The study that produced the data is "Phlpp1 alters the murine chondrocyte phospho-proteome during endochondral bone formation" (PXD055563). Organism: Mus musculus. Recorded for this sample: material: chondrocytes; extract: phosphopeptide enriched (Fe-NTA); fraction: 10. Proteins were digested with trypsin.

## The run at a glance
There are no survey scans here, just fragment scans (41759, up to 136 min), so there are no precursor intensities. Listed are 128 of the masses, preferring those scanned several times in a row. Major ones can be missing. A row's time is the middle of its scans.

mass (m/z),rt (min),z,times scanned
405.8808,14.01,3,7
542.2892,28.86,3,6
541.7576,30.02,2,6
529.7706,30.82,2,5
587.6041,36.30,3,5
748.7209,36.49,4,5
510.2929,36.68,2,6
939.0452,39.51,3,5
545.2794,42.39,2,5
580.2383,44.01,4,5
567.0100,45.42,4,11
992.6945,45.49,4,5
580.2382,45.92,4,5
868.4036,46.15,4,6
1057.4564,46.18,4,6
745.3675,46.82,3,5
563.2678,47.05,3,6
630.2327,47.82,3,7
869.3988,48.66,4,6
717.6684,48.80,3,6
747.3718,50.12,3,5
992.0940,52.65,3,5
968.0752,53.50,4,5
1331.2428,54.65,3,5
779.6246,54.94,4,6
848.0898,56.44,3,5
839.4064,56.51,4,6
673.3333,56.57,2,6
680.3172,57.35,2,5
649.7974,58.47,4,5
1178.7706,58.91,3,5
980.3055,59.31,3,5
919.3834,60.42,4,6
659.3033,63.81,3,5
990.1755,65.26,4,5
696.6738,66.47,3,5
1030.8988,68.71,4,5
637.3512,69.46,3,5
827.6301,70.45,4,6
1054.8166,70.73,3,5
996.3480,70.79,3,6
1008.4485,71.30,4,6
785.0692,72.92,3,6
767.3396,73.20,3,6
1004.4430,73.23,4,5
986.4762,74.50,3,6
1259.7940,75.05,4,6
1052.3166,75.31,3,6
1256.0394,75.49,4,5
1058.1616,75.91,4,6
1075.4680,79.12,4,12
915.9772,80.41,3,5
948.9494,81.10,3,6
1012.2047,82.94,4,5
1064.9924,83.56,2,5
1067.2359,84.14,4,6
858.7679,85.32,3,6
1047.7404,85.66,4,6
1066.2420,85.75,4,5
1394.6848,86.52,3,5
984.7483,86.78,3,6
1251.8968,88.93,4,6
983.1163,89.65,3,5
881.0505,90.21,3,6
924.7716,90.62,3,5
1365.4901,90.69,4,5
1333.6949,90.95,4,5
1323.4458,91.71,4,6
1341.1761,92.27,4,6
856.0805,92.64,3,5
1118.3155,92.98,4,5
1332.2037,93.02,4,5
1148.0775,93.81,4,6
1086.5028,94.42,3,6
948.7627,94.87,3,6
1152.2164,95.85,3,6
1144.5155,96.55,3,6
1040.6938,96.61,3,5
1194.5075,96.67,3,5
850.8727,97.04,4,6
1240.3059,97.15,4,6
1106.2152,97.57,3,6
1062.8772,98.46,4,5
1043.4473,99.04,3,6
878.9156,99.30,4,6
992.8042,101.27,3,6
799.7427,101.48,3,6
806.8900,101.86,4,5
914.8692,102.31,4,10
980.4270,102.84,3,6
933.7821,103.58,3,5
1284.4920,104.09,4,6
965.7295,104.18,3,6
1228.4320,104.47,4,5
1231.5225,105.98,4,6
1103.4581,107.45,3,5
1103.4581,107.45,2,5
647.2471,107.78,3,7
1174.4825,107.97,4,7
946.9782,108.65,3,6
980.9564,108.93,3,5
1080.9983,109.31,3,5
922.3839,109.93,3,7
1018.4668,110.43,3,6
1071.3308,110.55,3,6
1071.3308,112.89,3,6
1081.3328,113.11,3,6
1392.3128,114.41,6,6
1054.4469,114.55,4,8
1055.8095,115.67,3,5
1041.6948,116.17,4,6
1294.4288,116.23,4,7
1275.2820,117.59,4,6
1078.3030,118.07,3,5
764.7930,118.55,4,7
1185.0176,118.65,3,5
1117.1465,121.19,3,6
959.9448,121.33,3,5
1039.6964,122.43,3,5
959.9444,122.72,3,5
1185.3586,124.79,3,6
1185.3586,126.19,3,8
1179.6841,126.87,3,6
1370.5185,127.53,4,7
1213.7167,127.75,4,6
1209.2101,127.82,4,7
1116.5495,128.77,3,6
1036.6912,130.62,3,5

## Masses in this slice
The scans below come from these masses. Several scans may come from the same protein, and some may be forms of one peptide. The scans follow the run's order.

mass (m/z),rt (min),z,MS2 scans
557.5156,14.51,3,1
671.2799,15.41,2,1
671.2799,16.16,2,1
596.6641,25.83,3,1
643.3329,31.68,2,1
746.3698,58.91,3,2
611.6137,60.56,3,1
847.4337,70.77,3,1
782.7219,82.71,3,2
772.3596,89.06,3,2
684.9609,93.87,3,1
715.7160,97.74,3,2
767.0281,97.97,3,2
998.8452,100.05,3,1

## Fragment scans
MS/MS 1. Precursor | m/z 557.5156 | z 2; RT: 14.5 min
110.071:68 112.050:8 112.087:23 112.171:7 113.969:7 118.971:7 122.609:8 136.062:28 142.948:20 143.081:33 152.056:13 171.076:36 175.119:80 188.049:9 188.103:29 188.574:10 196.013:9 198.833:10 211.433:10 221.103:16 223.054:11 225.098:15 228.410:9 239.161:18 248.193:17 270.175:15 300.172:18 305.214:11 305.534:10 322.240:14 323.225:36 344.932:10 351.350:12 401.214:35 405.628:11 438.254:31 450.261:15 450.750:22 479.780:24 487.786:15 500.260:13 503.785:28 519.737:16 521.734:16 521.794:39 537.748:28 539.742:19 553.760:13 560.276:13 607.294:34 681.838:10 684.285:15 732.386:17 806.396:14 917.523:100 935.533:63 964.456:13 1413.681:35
Assigned peaks: -
Candidates: unknown

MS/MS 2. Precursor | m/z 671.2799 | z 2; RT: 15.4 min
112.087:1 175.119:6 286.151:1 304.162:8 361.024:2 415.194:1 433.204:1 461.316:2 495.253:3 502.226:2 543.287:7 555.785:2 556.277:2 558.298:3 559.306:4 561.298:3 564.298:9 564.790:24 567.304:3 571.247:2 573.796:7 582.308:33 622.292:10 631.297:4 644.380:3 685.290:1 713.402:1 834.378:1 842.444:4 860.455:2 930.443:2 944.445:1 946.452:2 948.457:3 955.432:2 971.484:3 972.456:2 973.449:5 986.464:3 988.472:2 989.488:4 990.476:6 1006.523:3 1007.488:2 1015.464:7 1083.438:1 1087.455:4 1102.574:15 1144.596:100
Assigned peaks: 175.119 -> y1 +R, 304.162 -> y2 +E, 433.204 -> y3 +E, 461.316 -> b1 +[TMTpro]-R, 286.151 -> y2-H2O, 415.194 -> y3-H2O, 502.226 -> y4-H3PO4, 644.380 -> b3-H3PO4, 622.292 -> precursor-H3PO4++, 112.087 -> R-NH3 immonium
Candidates:
1. [TMTpro]-RNS[Phospho]S[Phospho]EER (0.90)

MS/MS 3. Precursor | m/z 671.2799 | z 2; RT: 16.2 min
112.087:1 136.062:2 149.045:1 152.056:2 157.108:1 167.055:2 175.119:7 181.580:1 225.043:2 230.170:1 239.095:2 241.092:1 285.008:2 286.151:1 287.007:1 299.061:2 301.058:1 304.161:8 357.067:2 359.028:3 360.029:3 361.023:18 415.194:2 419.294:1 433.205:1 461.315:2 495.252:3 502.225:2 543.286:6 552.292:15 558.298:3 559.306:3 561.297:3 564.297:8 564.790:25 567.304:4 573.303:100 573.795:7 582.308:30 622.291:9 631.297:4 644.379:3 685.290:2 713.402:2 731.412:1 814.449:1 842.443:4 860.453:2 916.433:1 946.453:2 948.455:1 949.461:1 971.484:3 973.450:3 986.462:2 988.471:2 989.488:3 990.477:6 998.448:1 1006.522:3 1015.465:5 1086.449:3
Same precursor as scan 2. Recurring here: that scan's b1, y1, y2 and y3.
Assigned peaks: 175.119 -> y1 +R, 304.161 -> y2 +E, 433.205 -> y3 +E, 461.315 -> b1 +[TMTpro]-R, 157.108 -> y1-H2O, 286.151 -> y2-H2O, 415.194 -> y3-H2O, 502.225 -> y4-H3PO4, 644.379 -> b3-H3PO4, 622.291 -> precursor-H3PO4++, 112.087 -> R-NH3 immonium
Candidates:
1. [TMTpro]-RNS[Phospho]S[Phospho]EER (0.90)

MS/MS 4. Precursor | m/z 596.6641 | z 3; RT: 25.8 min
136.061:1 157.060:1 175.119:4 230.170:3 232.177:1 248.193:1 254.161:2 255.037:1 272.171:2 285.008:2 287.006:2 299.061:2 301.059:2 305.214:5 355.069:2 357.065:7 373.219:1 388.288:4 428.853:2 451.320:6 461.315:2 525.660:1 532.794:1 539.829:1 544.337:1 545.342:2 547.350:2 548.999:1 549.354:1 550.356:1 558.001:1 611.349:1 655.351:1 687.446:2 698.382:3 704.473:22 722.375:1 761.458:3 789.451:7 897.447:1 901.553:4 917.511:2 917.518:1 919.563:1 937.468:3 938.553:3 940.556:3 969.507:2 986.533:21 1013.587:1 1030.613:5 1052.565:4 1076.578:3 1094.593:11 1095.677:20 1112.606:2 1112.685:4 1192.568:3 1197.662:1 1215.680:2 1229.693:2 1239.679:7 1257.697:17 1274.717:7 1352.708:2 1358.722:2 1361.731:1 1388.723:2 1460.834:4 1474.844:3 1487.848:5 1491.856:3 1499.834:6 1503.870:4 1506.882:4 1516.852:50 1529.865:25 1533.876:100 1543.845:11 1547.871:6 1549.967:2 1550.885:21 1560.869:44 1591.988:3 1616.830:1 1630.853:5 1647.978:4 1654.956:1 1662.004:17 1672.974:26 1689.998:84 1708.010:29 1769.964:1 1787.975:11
Assigned peaks: 451.320 -> y1 +K[TMTpro], 704.473 -> y3 +PR, 461.315 -> b1 +[TMTpro]-R, 789.451 -> b4 +AQE, 917.511 -> b5 +Q, 687.446 -> y3-NH3, 901.553 -> y5-H3PO4, 1229.693 -> y8-H3PO4, 986.533 -> b6-H3PO4, 1239.679 -> b8-H3PO4, 761.458 -> a4, 1787.975 -> precursor, 305.214 -> whole tag
Candidates:
1. [TMTpro]-RAQEQS[Phospho]PRK[TMTpro] (0.90)

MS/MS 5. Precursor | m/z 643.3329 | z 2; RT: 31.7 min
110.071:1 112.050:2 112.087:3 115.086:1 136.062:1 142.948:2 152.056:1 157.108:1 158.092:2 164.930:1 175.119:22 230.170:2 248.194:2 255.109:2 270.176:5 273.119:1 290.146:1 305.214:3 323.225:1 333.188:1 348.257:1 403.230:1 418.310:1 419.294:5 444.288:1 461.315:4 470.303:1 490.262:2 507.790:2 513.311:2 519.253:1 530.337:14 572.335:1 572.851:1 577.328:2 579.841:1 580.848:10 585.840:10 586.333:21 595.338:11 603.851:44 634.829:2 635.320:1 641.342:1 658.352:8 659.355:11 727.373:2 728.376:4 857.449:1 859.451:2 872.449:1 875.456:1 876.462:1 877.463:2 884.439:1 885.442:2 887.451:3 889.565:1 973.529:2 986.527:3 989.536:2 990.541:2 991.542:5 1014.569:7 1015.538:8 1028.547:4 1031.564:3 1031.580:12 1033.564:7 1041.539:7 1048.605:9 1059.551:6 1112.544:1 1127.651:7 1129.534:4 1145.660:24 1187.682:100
Assigned peaks: 175.119 -> y1 +R, 290.146 -> y2 +D, 403.230 -> y3 +I, 490.262 -> y4 +S, 658.352 -> y6 +PA, 461.315 -> b1 +[TMTpro]-R, 157.108 -> y1-H2O, 158.092 -> y1-NH3, 273.119 -> y2-NH3, 727.373 -> y7-H3PO4, 530.337 -> b2-H3PO4, 112.087 -> R-NH3 immonium, 305.214 -> whole tag
Candidates:
1. [TMTpro]-RS[Phospho]PASIDR (0.90)

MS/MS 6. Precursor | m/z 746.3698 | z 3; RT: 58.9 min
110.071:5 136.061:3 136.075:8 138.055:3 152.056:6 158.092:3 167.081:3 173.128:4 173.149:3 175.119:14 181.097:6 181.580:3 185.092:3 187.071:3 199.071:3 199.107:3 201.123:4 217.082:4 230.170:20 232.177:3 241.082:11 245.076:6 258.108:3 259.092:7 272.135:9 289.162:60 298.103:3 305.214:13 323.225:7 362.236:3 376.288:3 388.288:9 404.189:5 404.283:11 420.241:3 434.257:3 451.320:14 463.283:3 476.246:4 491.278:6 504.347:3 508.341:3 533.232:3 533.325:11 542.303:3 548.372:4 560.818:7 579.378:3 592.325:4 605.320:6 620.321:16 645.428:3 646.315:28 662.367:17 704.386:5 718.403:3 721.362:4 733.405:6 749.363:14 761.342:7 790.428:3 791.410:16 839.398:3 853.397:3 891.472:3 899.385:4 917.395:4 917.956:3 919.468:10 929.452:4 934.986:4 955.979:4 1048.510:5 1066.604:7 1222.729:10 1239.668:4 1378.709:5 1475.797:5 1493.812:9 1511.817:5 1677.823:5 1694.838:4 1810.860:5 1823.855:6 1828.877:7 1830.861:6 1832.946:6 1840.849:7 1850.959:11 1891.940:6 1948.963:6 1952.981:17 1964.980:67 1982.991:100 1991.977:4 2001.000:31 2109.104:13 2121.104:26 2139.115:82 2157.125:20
Assigned peaks: 175.119 -> y1 +R, 289.162 -> y2 +N, 404.189 -> y3 +D, 533.232 -> y4 +E, 646.315 -> y5 +L, 761.342 -> y6 +D, 362.236 -> b1 +[TMTpro]-G, 491.278 -> b2 +E, 620.321 -> b3 +E, 733.405 -> b4 +L, 790.428 -> b5 +G, 1222.729 -> b6 +K[TMTpro], 158.092 -> y1-NH3, 272.135 -> y2-NH3, 917.395 -> y8-H3PO4, 1493.812 -> b9-H3PO4, 1850.959 -> b12-H3PO4, 463.283 -> a2, 592.325 -> a3, 305.214 -> whole tag
Candidates:
1. [TMTpro]-GEELGK[TMTpro]SS[Phospho]DLEDNR (0.60)
2. [TMTpro]-GEELGK[TMTpro]S[Phospho]SDLEDNR (0.40)

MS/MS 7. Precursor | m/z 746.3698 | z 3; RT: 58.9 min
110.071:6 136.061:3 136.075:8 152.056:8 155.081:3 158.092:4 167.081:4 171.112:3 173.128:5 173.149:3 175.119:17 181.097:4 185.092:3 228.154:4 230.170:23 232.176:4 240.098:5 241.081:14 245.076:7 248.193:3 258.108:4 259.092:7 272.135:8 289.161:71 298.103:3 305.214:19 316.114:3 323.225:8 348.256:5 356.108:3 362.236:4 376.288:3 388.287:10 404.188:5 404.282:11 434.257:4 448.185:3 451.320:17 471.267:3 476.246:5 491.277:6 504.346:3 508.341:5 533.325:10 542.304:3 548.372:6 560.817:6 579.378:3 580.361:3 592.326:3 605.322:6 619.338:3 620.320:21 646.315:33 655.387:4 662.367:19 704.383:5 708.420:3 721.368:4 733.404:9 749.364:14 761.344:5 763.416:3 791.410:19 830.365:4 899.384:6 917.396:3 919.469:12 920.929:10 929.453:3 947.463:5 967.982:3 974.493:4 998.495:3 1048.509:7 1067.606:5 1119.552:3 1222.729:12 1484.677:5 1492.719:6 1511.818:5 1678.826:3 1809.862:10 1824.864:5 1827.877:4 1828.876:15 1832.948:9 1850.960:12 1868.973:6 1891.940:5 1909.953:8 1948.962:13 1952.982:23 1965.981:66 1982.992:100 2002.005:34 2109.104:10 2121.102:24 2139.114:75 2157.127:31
Assigned peaks: 175.119 -> y1 +R, 289.161 -> y2 +N, 404.188 -> y3 +D, 646.315 -> y5 +LE, 761.344 -> y6 +D, 362.236 -> b1 +[TMTpro]-G, 491.277 -> b2 +E, 620.320 -> b3 +E, 733.404 -> b4 +L, 1222.729 -> b6 +GK[TMTpro], 655.387 -> b7++ +S, 158.092 -> y1-NH3, 272.135 -> y2-NH3, 830.365 -> y7-H3PO4, 917.396 -> y8-H3PO4, 1850.960 -> b12-H3PO4, 592.326 -> a3, 305.214 -> whole tag
Candidates:
1. [TMTpro]-GEELGK[TMTpro]SS[Phospho]DLEDNR (0.90)
2. [TMTpro]-GEELGK[TMTpro]S[Phospho]SDLEDNR (0.05)

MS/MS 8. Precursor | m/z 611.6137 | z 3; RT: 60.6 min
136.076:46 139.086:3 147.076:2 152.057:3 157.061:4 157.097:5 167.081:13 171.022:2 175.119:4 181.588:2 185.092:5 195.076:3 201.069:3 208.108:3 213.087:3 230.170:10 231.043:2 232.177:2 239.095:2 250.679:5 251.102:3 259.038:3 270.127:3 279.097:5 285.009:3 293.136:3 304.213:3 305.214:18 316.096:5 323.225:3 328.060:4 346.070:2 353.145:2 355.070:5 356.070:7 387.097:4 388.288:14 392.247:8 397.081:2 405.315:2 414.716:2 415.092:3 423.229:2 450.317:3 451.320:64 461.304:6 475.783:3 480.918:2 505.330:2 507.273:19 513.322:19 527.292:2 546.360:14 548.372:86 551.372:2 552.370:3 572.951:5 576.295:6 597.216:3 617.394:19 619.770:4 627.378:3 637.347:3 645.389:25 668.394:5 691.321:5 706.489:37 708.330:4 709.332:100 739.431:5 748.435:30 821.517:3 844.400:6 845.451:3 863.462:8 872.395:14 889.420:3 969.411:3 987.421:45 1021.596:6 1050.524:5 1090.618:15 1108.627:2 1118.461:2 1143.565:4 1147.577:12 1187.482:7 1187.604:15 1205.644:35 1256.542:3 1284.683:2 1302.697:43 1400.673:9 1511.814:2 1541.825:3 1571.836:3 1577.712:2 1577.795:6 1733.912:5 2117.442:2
Assigned peaks: 451.320 -> y1 +K[TMTpro], 548.372 -> y2 +P, 392.247 -> b1 +[TMTpro]-S, 507.273 -> b2 +D, 709.332 -> b4 +SD, 872.395 -> b5 +Y, 987.421 -> b6 +D, 1118.461 -> b7 +M, 617.394 -> y3-H3PO4, 748.435 -> y4-H3PO4, 863.462 -> y5-H3PO4, 576.295 -> b3-H2O, 691.321 -> b4-H2O, 969.411 -> b6-H2O, 1187.482 -> b8-H3PO4, 844.400 -> a5, 251.102 -> internal DY-CO, 279.097 -> internal DY, 136.076 -> Y immonium, 305.214 -> whole tag
Candidates:
1. [TMTpro]-SDSDYDMS[Phospho]PK[TMTpro] (0.99)

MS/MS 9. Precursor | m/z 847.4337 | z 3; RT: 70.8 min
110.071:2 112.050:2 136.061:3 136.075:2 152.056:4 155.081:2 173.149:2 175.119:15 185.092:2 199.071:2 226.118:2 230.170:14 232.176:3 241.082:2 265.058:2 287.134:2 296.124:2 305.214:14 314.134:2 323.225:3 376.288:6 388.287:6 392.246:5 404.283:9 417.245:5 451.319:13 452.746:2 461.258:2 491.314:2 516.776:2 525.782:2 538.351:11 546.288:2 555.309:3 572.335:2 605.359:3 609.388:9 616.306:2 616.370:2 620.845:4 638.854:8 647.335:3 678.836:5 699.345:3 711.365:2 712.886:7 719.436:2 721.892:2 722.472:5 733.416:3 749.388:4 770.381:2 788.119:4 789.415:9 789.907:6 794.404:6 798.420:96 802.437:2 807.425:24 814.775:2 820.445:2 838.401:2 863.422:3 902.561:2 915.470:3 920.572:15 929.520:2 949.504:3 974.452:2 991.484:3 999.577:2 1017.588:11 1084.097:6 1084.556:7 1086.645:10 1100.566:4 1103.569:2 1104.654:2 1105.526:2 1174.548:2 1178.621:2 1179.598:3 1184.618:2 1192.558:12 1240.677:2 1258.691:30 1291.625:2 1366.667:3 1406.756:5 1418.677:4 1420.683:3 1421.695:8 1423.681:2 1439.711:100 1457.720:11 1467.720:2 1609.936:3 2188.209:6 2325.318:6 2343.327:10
Assigned peaks: 451.319 -> y1 +K[TMTpro], 538.351 -> y2 +S, 609.388 -> y3 +A, 722.472 -> y4 +L, 920.572 -> y6 +PT, 1184.618 -> y8 +PS[Phospho], 392.246 -> b1 +[TMTpro]-S, 555.309 -> b2 +Y, 678.836 -> b6++, 902.561 -> y6-H2O, 1086.645 -> y8-H3PO4, 711.365 -> b4-H3PO4, 572.335 -> b5-H3PO4++, 1258.691 -> b6-H3PO4, 814.775 -> precursor-H3PO4+++, 136.075 -> Y immonium, 305.214 -> whole tag
Candidates:
1. [TMTpro]-SYS[Phospho]SK[TMTpro]DPS[Phospho]PTLASK[TMTpro] (0.50)
2. [TMTpro]-SYSS[Phospho]K[TMTpro]DPS[Phospho]PTLASK[TMTpro] (0.45)

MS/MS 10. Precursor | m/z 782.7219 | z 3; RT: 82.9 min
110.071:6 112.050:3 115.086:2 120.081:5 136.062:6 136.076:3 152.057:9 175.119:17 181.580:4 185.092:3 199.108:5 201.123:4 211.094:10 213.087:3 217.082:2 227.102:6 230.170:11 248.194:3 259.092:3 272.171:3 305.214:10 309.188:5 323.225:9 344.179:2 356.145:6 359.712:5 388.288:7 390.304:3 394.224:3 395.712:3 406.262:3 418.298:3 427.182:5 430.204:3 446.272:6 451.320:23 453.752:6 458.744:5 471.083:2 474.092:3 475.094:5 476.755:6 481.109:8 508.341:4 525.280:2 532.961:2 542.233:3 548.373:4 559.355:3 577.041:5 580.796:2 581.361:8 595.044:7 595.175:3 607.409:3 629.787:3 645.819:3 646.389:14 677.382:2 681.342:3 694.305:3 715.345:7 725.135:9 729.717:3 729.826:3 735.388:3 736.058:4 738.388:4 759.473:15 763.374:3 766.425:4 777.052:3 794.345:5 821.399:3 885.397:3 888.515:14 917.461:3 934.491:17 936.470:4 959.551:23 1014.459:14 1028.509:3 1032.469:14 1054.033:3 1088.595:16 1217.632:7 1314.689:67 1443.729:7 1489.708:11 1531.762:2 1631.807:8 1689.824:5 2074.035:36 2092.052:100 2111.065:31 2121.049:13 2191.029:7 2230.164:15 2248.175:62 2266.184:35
Assigned peaks: 175.119 -> y1 +R, 446.272 -> y4 +SLA, 559.355 -> y5 +L, 646.389 -> y6 +S, 759.473 -> y7 +L, 888.515 -> y8 +E, 959.551 -> y9 +A, 1088.595 -> y10 +E, 1217.632 -> y11 +E, 1314.689 -> y12 +P, 1443.729 -> y13 +E, 1631.807 -> y15 +TS, 715.345 -> b3 +[TMTpro]-SRS[Phospho], 1032.469 -> b6 +TSE, 629.787 -> b8++ +PE, 694.305 -> b9++ +E, 729.826 -> b10++ +A, 794.345 -> b11++ +E, 309.188 -> b3-H3PO4++, 359.712 -> b4-H3PO4++, 934.491 -> b6-H3PO4, 1014.459 -> b6-H2O, 580.796 -> b8-H3PO4++, 1489.708 -> b11-H3PO4, 1689.824 -> b13-H3PO4, 885.397 -> b13-H2O++, 777.052 -> precursor-NH3+++, 356.145 -> internal EPE, 427.182 -> internal PEEA, 305.214 -> whole tag
Candidates:
1. [TMTpro]-SRS[Phospho]TSEPEEAELSLSLAR (0.60)
2. [TMTpro]-S[Phospho]RSTSEPEEAELSLSLAR (0.35)

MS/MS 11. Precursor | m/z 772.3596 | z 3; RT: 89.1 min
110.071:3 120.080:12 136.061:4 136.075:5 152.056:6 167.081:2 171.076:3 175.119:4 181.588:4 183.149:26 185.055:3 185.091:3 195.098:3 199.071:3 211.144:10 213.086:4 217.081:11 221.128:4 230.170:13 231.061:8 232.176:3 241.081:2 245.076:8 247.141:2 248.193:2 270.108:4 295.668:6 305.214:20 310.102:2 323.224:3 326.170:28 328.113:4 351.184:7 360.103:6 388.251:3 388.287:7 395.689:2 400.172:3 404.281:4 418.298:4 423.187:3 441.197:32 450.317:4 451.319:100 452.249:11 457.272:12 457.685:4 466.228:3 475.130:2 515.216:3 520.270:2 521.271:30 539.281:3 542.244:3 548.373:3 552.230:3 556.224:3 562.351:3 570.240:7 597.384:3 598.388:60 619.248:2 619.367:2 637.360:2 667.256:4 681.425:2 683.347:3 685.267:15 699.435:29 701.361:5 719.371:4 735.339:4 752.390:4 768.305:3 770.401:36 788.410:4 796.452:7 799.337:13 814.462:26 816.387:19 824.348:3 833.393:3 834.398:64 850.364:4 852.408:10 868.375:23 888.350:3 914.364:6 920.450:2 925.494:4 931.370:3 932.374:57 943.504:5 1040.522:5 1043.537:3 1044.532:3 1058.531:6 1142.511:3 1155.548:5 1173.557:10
Assigned peaks: 451.319 -> y1 +K[TMTpro], 598.388 -> y2 +F, 699.435 -> y3 +T, 814.462 -> y4 +D, 943.504 -> y5 +E, 1058.531 -> y6 +D, 1173.557 -> y7 +D, 452.249 -> b1 +[TMTpro]-M[Oxidation], 619.248 -> b2 +S[Phospho], 932.374 -> b5 +PTD, 1142.511 -> b7 +PL, 681.425 -> y3-H2O, 796.452 -> y4-H2O, 925.494 -> y5-H2O, 1040.522 -> y6-H2O, 1155.548 -> y7-H2O, 683.347 -> y9-H2O++, 521.271 -> b2-H3PO4, 719.371 -> b4-H3PO4, 799.337 -> b4-H2O, 834.398 -> b5-H3PO4, 868.375 -> b5-CH4SO, 914.364 -> b5-H2O, 1044.532 -> b7-H3PO4, 183.149 -> internal PL-CO, 185.091 -> internal DP-CO, 199.071 -> internal TD-H2O, 211.144 -> internal PL, 213.086 -> internal DP, 217.081 -> internal TD, 231.061 -> internal DD, 245.076 -> internal DE, 326.170 -> internal DPL, 360.103 -> internal DDE, 441.197 -> internal DPLD, 475.130 -> internal DDED, 570.240 -> internal PLDDE, 685.267 -> internal PLDDED, 120.080 -> F immonium, 305.214 -> whole tag
Candidates:
1. [TMTpro]-M[Oxidation]S[Phospho]PTDPLDDEDTFK[TMTpro] (0.98)

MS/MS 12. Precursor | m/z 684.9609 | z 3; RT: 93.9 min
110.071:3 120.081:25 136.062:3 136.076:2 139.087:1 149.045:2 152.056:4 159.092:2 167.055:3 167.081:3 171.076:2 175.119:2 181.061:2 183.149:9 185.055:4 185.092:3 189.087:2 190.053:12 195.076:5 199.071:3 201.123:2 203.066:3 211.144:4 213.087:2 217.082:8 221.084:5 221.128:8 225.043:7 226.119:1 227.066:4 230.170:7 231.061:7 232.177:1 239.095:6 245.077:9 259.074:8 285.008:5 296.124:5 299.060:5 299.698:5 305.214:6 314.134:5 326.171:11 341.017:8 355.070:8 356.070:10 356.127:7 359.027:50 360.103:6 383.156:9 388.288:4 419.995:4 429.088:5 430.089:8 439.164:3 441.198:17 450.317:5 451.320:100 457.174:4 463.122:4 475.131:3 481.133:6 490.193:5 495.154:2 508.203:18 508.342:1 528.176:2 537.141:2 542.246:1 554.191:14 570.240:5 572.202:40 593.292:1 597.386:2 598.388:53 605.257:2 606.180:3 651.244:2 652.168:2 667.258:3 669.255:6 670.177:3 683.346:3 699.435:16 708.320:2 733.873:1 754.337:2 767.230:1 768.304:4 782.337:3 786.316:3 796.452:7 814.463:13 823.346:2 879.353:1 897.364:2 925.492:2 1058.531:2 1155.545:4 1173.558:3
Relative to scan 11, this peptide measures about 262.20 Da lighter. Shared peaks include scan 11's y1, y2, y3, y4, y6 and y7. Moved by the same mass: scan 11's b1 to 190.053, b5 to 670.177.
Assigned peaks: 451.320 -> y1 +K[TMTpro], 598.388 -> y2 +F, 299.698 -> y2++, 699.435 -> y3 +T, 814.463 -> y4 +D, 1058.531 -> y6 +DE, 1173.558 -> y7 +D, 190.053 -> b1 +[Acetyl]-M[Oxidation], 670.177 -> b5, 767.230 -> b6 +P, 796.452 -> y4-H2O, 925.492 -> y5-H2O, 1155.545 -> y7-H2O, 683.346 -> y9-H2O++, 259.074 -> b2-H3PO4, 356.127 -> b3-H3PO4, 457.174 -> b4-H3PO4, 537.141 -> b4-H2O, 572.202 -> b5-H3PO4, 606.180 -> b5-CH4SO, 652.168 -> b5-H2O, 669.255 -> b6-H3PO4, 782.337 -> b7-H3PO4, 897.364 -> b8-H3PO4, 183.149 -> internal PL-CO, 185.092 -> internal DP-CO, 189.087 -> internal TD-CO, 199.071 -> internal TD-H2O, 203.066 -> internal DD-CO, 211.144 -> internal PL, 213.087 -> internal DP, 217.082 -> internal TD, 227.066 -> internal DE-H2O, 231.061 -> internal DD, 245.077 -> internal DE, 296.124 -> internal PTD-H2O, 314.134 -> internal PTD, 326.171 -> internal DPL, 360.103 -> internal DDE, 441.198 -> internal DPLD, 475.131 -> internal DDED, 481.133 -> internal S[Phospho]PTD, 570.240 -> internal PLDDE, 120.081 -> F immonium, 305.214 -> whole tag
Candidates:
1. [Acetyl]-M[Oxidation]S[Phospho]PTDPLDDEDTFK[TMTpro] (0.98)

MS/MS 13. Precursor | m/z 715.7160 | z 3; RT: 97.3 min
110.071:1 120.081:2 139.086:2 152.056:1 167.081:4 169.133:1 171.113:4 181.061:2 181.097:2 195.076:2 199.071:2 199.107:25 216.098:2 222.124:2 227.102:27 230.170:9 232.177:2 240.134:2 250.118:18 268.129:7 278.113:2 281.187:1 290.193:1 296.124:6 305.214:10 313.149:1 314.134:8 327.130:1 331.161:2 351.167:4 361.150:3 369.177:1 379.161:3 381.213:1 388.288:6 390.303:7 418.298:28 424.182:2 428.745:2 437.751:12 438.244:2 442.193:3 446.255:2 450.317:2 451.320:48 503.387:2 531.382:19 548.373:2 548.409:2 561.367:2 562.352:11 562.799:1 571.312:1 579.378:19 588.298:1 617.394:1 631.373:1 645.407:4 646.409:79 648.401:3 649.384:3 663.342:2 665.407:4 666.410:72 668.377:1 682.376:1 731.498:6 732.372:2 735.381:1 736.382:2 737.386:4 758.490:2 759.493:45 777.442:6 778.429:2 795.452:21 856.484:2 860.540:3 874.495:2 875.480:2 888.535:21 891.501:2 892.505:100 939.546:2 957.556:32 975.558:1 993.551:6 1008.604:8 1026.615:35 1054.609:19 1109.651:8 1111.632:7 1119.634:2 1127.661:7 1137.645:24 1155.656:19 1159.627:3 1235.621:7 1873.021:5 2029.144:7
Assigned peaks: 451.320 -> y1 +K[TMTpro], 579.378 -> y2 +Q, 290.193 -> y2++, 666.410 -> y3 +S, 795.452 -> y4 +E, 892.505 -> y5 +P, 993.551 -> y6 +T, 418.298 -> b1 +[TMTpro]-L, 531.382 -> b2 +I, 646.409 -> b3 +D, 759.493 -> b4 +L, 888.535 -> b5 +E, 561.367 -> y2-H2O, 562.352 -> y2-NH3, 648.401 -> y3-H2O, 649.384 -> y3-NH3, 777.442 -> y4-H2O, 778.429 -> y4-NH3, 874.495 -> y5-H2O, 875.480 -> y5-NH3, 437.751 -> y5-H2O++, 438.244 -> y5-NH3++, 1159.627 -> y8-H3PO4, 957.556 -> b6-H3PO4, 1054.609 -> b7-H3PO4, 1155.656 -> b8-H3PO4, 1235.621 -> b8-H2O, 390.303 -> a1, 503.387 -> a2, 731.498 -> a4, 860.540 -> a5, 171.113 -> internal PT-CO, 181.097 -> internal PT-H2O, 199.107 -> internal PT, 216.098 -> internal SQ, 227.102 -> internal PE, 296.124 -> internal PES-H2O, 314.134 -> internal PES, 442.193 -> internal PESQ, 305.214 -> whole tag
Candidates:
1. [TMTpro]-LIDLES[Phospho]PTPESQK[TMTpro] (0.99)

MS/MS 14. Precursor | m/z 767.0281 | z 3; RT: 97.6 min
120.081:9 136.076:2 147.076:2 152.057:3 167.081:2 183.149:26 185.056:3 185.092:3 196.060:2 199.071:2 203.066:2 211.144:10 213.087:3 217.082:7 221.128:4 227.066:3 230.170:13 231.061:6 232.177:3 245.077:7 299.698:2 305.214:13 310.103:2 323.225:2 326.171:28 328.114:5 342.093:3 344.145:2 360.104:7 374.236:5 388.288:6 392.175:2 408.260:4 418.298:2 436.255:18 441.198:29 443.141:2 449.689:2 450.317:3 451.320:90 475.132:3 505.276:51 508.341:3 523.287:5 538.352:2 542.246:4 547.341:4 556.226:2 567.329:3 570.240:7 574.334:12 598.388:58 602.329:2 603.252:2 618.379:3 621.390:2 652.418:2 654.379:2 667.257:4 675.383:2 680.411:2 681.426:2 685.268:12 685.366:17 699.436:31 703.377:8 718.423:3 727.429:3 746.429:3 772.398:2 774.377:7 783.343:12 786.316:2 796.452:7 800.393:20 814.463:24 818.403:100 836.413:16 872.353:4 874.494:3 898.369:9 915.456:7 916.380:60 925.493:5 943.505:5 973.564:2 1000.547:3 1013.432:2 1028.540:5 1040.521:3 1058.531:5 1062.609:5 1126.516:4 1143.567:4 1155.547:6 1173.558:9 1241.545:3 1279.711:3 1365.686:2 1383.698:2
Against scan 11, this peptide measures about 15.99 Da lighter. Shared peaks include that scan's y1, y2, y3, y4, y5, y6 and y7. Moved by the same mass: that scan's b1 to 436.255, b2 to 603.252, b5 to 916.380, b7 to 1126.516.
Assigned peaks: 451.320 -> y1 +K[TMTpro], 598.388 -> y2 +F, 299.698 -> y2++, 699.436 -> y3 +T, 814.463 -> y4 +D, 943.505 -> y5 +E, 1058.531 -> y6 +D, 1173.558 -> y7 +D, 1383.698 -> y9 +PL, 800.393 -> y11++ +TD, 436.255 -> b1 +[TMTpro]-M, 603.252 -> b2 +S[Phospho], 916.380 -> b5 +PTD, 1013.432 -> b6 +P, 1126.516 -> b7 +L, 1241.545 -> b8 +D, 681.426 -> y3-H2O, 796.452 -> y4-H2O, 925.493 -> y5-H2O, 1040.521 -> y6-H2O, 1155.547 -> y7-H2O, 1365.686 -> y9-H2O, 505.276 -> b2-H3PO4, 602.329 -> b3-H3PO4, 703.377 -> b4-H3PO4, 783.343 -> b4-H2O, 818.403 -> b5-H3PO4, 898.369 -> b5-H2O, 915.456 -> b6-H3PO4, 1028.540 -> b7-H3PO4, 1143.567 -> b8-H3PO4, 408.260 -> a1, 183.149 -> internal PL-CO, 185.092 -> internal DP-CO, 199.071 -> internal TD-H2O, 203.066 -> internal DD-CO, 211.144 -> internal PL, 213.087 -> internal DP, 217.082 -> internal TD, 227.066 -> internal DE-H2O, 231.061 -> internal DD, 245.077 -> internal DE, 326.171 -> internal DPL, 342.093 -> internal DDE-H2O, 344.145 -> internal LDD, 360.104 -> internal DDE, 441.198 -> internal DPLD, 475.132 -> internal DDED, 570.240 -> internal PLDDE, 685.268 -> internal PLDDED, 120.081 -> F immonium, 305.214 -> whole tag
Candidates:
1. [TMTpro]-MS[Phospho]PTDPLDDEDTFK[TMTpro] (0.99)

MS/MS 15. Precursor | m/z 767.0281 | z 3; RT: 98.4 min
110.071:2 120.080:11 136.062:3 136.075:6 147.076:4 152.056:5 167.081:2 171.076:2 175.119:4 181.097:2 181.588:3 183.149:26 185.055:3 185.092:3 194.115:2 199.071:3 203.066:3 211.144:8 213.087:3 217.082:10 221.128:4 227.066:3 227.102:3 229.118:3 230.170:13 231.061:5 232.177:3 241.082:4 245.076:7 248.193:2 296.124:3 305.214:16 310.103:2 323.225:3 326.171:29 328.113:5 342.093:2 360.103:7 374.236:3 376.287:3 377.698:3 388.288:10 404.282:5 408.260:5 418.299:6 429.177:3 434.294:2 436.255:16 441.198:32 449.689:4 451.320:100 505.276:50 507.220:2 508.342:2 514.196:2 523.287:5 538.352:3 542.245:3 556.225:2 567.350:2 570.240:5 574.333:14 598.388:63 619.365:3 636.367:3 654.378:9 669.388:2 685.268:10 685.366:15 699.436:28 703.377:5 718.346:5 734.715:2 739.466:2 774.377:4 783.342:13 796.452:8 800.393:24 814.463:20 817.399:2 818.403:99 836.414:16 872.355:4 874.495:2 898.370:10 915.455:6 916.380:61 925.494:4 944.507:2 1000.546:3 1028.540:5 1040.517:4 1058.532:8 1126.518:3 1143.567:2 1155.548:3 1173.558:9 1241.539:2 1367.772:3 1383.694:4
Same precursor as scan 14. Recurring here: that scan's y1, y2, y3, y4, y6, y7, y9 and y11++.
Assigned peaks: 451.320 -> y1 +K[TMTpro], 598.388 -> y2 +F, 699.436 -> y3 +T, 814.463 -> y4 +D, 1058.532 -> y6 +DE, 1173.558 -> y7 +D, 1383.694 -> y9 +PL, 800.393 -> y11++ +TD, 436.255 -> b1 +[TMTpro]-M, 916.380 -> b5, 1126.518 -> b7 +PL, 1241.539 -> b8 +D, 434.294 -> y1-NH3, 796.452 -> y4-H2O, 925.494 -> y5-H2O, 1040.517 -> y6-H2O, 1155.548 -> y7-H2O, 505.276 -> b2-H3PO4, 703.377 -> b4-H3PO4, 783.342 -> b4-H2O, 818.403 -> b5-H3PO4, 898.370 -> b5-H2O, 915.455 -> b6-H3PO4, 1028.540 -> b7-H3PO4, 1143.567 -> b8-H3PO4, 408.260 -> a1, 183.149 -> internal PL-CO, 185.092 -> internal DP-CO, 199.071 -> internal TD-H2O, 203.066 -> internal DD-CO, 211.144 -> internal PL, 213.087 -> internal DP, 217.082 -> internal TD, 227.066 -> internal DE-H2O, 229.118 -> internal LD, 231.061 -> internal DD, 245.076 -> internal DE, 326.171 -> internal DPL, 342.093 -> internal DDE-H2O, 360.103 -> internal DDE, 441.198 -> internal DPLD, 570.240 -> internal PLDDE, 685.268 -> internal PLDDED, 120.080 -> F immonium, 305.214 -> whole tag
Candidates:
1. [TMTpro]-MS[Phospho]PTDPLDDEDTFK[TMTpro] (0.95)

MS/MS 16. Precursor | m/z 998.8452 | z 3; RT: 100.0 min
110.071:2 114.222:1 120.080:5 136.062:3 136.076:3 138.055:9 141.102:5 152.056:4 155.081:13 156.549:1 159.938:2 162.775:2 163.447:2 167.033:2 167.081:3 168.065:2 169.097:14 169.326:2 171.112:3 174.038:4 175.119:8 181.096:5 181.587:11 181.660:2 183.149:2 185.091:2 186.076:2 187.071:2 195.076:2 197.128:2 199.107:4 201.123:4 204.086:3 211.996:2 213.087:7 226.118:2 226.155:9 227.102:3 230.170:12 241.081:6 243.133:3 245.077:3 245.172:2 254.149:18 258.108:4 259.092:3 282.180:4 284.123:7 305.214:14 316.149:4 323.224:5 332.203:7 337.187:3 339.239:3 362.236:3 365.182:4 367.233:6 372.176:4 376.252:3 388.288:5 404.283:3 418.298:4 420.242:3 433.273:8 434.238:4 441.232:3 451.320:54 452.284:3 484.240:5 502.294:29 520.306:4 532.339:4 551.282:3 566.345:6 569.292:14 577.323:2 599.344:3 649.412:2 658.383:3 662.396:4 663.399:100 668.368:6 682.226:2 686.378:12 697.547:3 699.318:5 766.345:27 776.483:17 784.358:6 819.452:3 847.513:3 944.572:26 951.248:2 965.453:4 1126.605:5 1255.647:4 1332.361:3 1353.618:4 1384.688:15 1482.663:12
Assigned peaks: 451.320 -> y1 +K[TMTpro], 566.345 -> y2 +D, 663.399 -> y3 +P, 332.203 -> y3++, 776.483 -> y4 +L, 847.513 -> y5 +A, 944.572 -> y6 +P, 433.273 -> b1 +[TMTpro]-Q, 784.358 -> b4 +S[Phospho]PS, 1353.618 -> b9, 1482.663 -> b10 +E, 502.294 -> b2-H3PO4, 599.344 -> b3-H3PO4, 686.378 -> b4-H3PO4, 766.345 -> b4-H2O, 1126.605 -> b8-H3PO4, 1255.647 -> b9-H3PO4, 1384.688 -> b10-H3PO4, 141.102 -> internal PA-CO, 155.081 -> internal PG, 167.081 -> internal PS-H2O, 169.097 -> internal PA, 171.112 -> internal PT-CO, 181.096 -> internal PT-H2O, 185.091 -> internal PS, 199.107 -> internal PT, 201.123 -> internal LS, 213.087 -> internal DP, 227.102 -> internal EP, 241.081 -> internal EE-H2O, 243.133 -> internal LE, 254.149 -> internal PGV, 259.092 -> internal EE, 282.180 -> internal PAL, 284.123 -> internal EPG, 316.149 -> internal LSD, 367.233 -> internal PGVL, 372.176 -> internal LEE, 441.232 -> internal PTLE, 569.292 -> internal PGVLSD, 699.318 -> internal PTLEEE, 305.214 -> whole tag
Candidates:
1. [TMTpro]-QS[Phospho]PSPTLEEEPGVLSDPALPDK[TMTpro] (0.70)
2. [TMTpro]-QSPS[Phospho]PTLEEEPGVLSDPALPDK[TMTpro] (0.30)

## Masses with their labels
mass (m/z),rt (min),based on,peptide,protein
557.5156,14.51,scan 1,unknown,-
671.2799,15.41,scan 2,[TMTpro]-RNS[Phospho]S[Phospho]EER,Glyr1
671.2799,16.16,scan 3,[TMTpro]-RNS[Phospho]S[Phospho]EER,Glyr1
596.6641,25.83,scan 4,[TMTpro]-RAQEQS[Phospho]PRK[TMTpro],Glyr1
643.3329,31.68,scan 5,[TMTpro]-RS[Phospho]PASIDR,Sipa1l1
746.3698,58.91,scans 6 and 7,[TMTpro]-GEELGK[TMTpro]SS[Phospho]DLEDNR (site uncertain),Sipa1l1
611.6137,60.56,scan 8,[TMTpro]-SDSDYDMS[Phospho]PK[TMTpro],Pde4a
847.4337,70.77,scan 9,[TMTpro]-SYS[Phospho]SK[TMTpro]DPS[Phospho]PTLASK[TMTpro] (site uncertain),Sipa1l1
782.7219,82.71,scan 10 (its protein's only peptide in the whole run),[TMTpro]-SRS[Phospho]TSEPEEAELSLSLAR (site uncertain),Lysmd2 (rests on one peptide)
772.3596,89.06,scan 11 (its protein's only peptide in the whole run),[TMTpro]-M[Oxidation]S[Phospho]PTDPLDDEDTFK[TMTpro],Mre11 (rests on one peptide)
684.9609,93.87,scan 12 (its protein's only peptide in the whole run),[Acetyl]-M[Oxidation]S[Phospho]PTDPLDDEDTFK[TMTpro],Mre11 (rests on one peptide)
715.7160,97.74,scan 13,[TMTpro]-LIDLES[Phospho]PTPESQK[TMTpro],Sipa1l1
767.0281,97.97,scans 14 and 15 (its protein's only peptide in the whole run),[TMTpro]-MS[Phospho]PTDPLDDEDTFK[TMTpro],Mre11 (rests on one peptide)
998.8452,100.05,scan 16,[TMTpro]-QS[Phospho]PSPTLEEEPGVLSDPALPDK[TMTpro] (site uncertain),Pde4a

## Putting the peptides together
- Scans 2, 3 and 4: 2 peptides of Cytokine-like nuclear factor N-PAC (Glyr1, Q922P9). These scans cover residues 111-117 and 161-169 of its 546 residues.
- Scans 5, 6, 7, 9 and 13: 4 peptides of Signal-induced proliferation-associated 1-like protein 1 (Sipa1l1, Q8C0T5). These scans cover residues 304-317, 1180-1187, 1523-1535 and 1705-1718 of its 1782 residues.
- Scans 8 and 16: 2 peptides of 3',5'-cyclic-AMP phosphodiesterase 4A (Pde4a, O89084). These scans cover residues 145-154 and 671-692 of its 844 residues.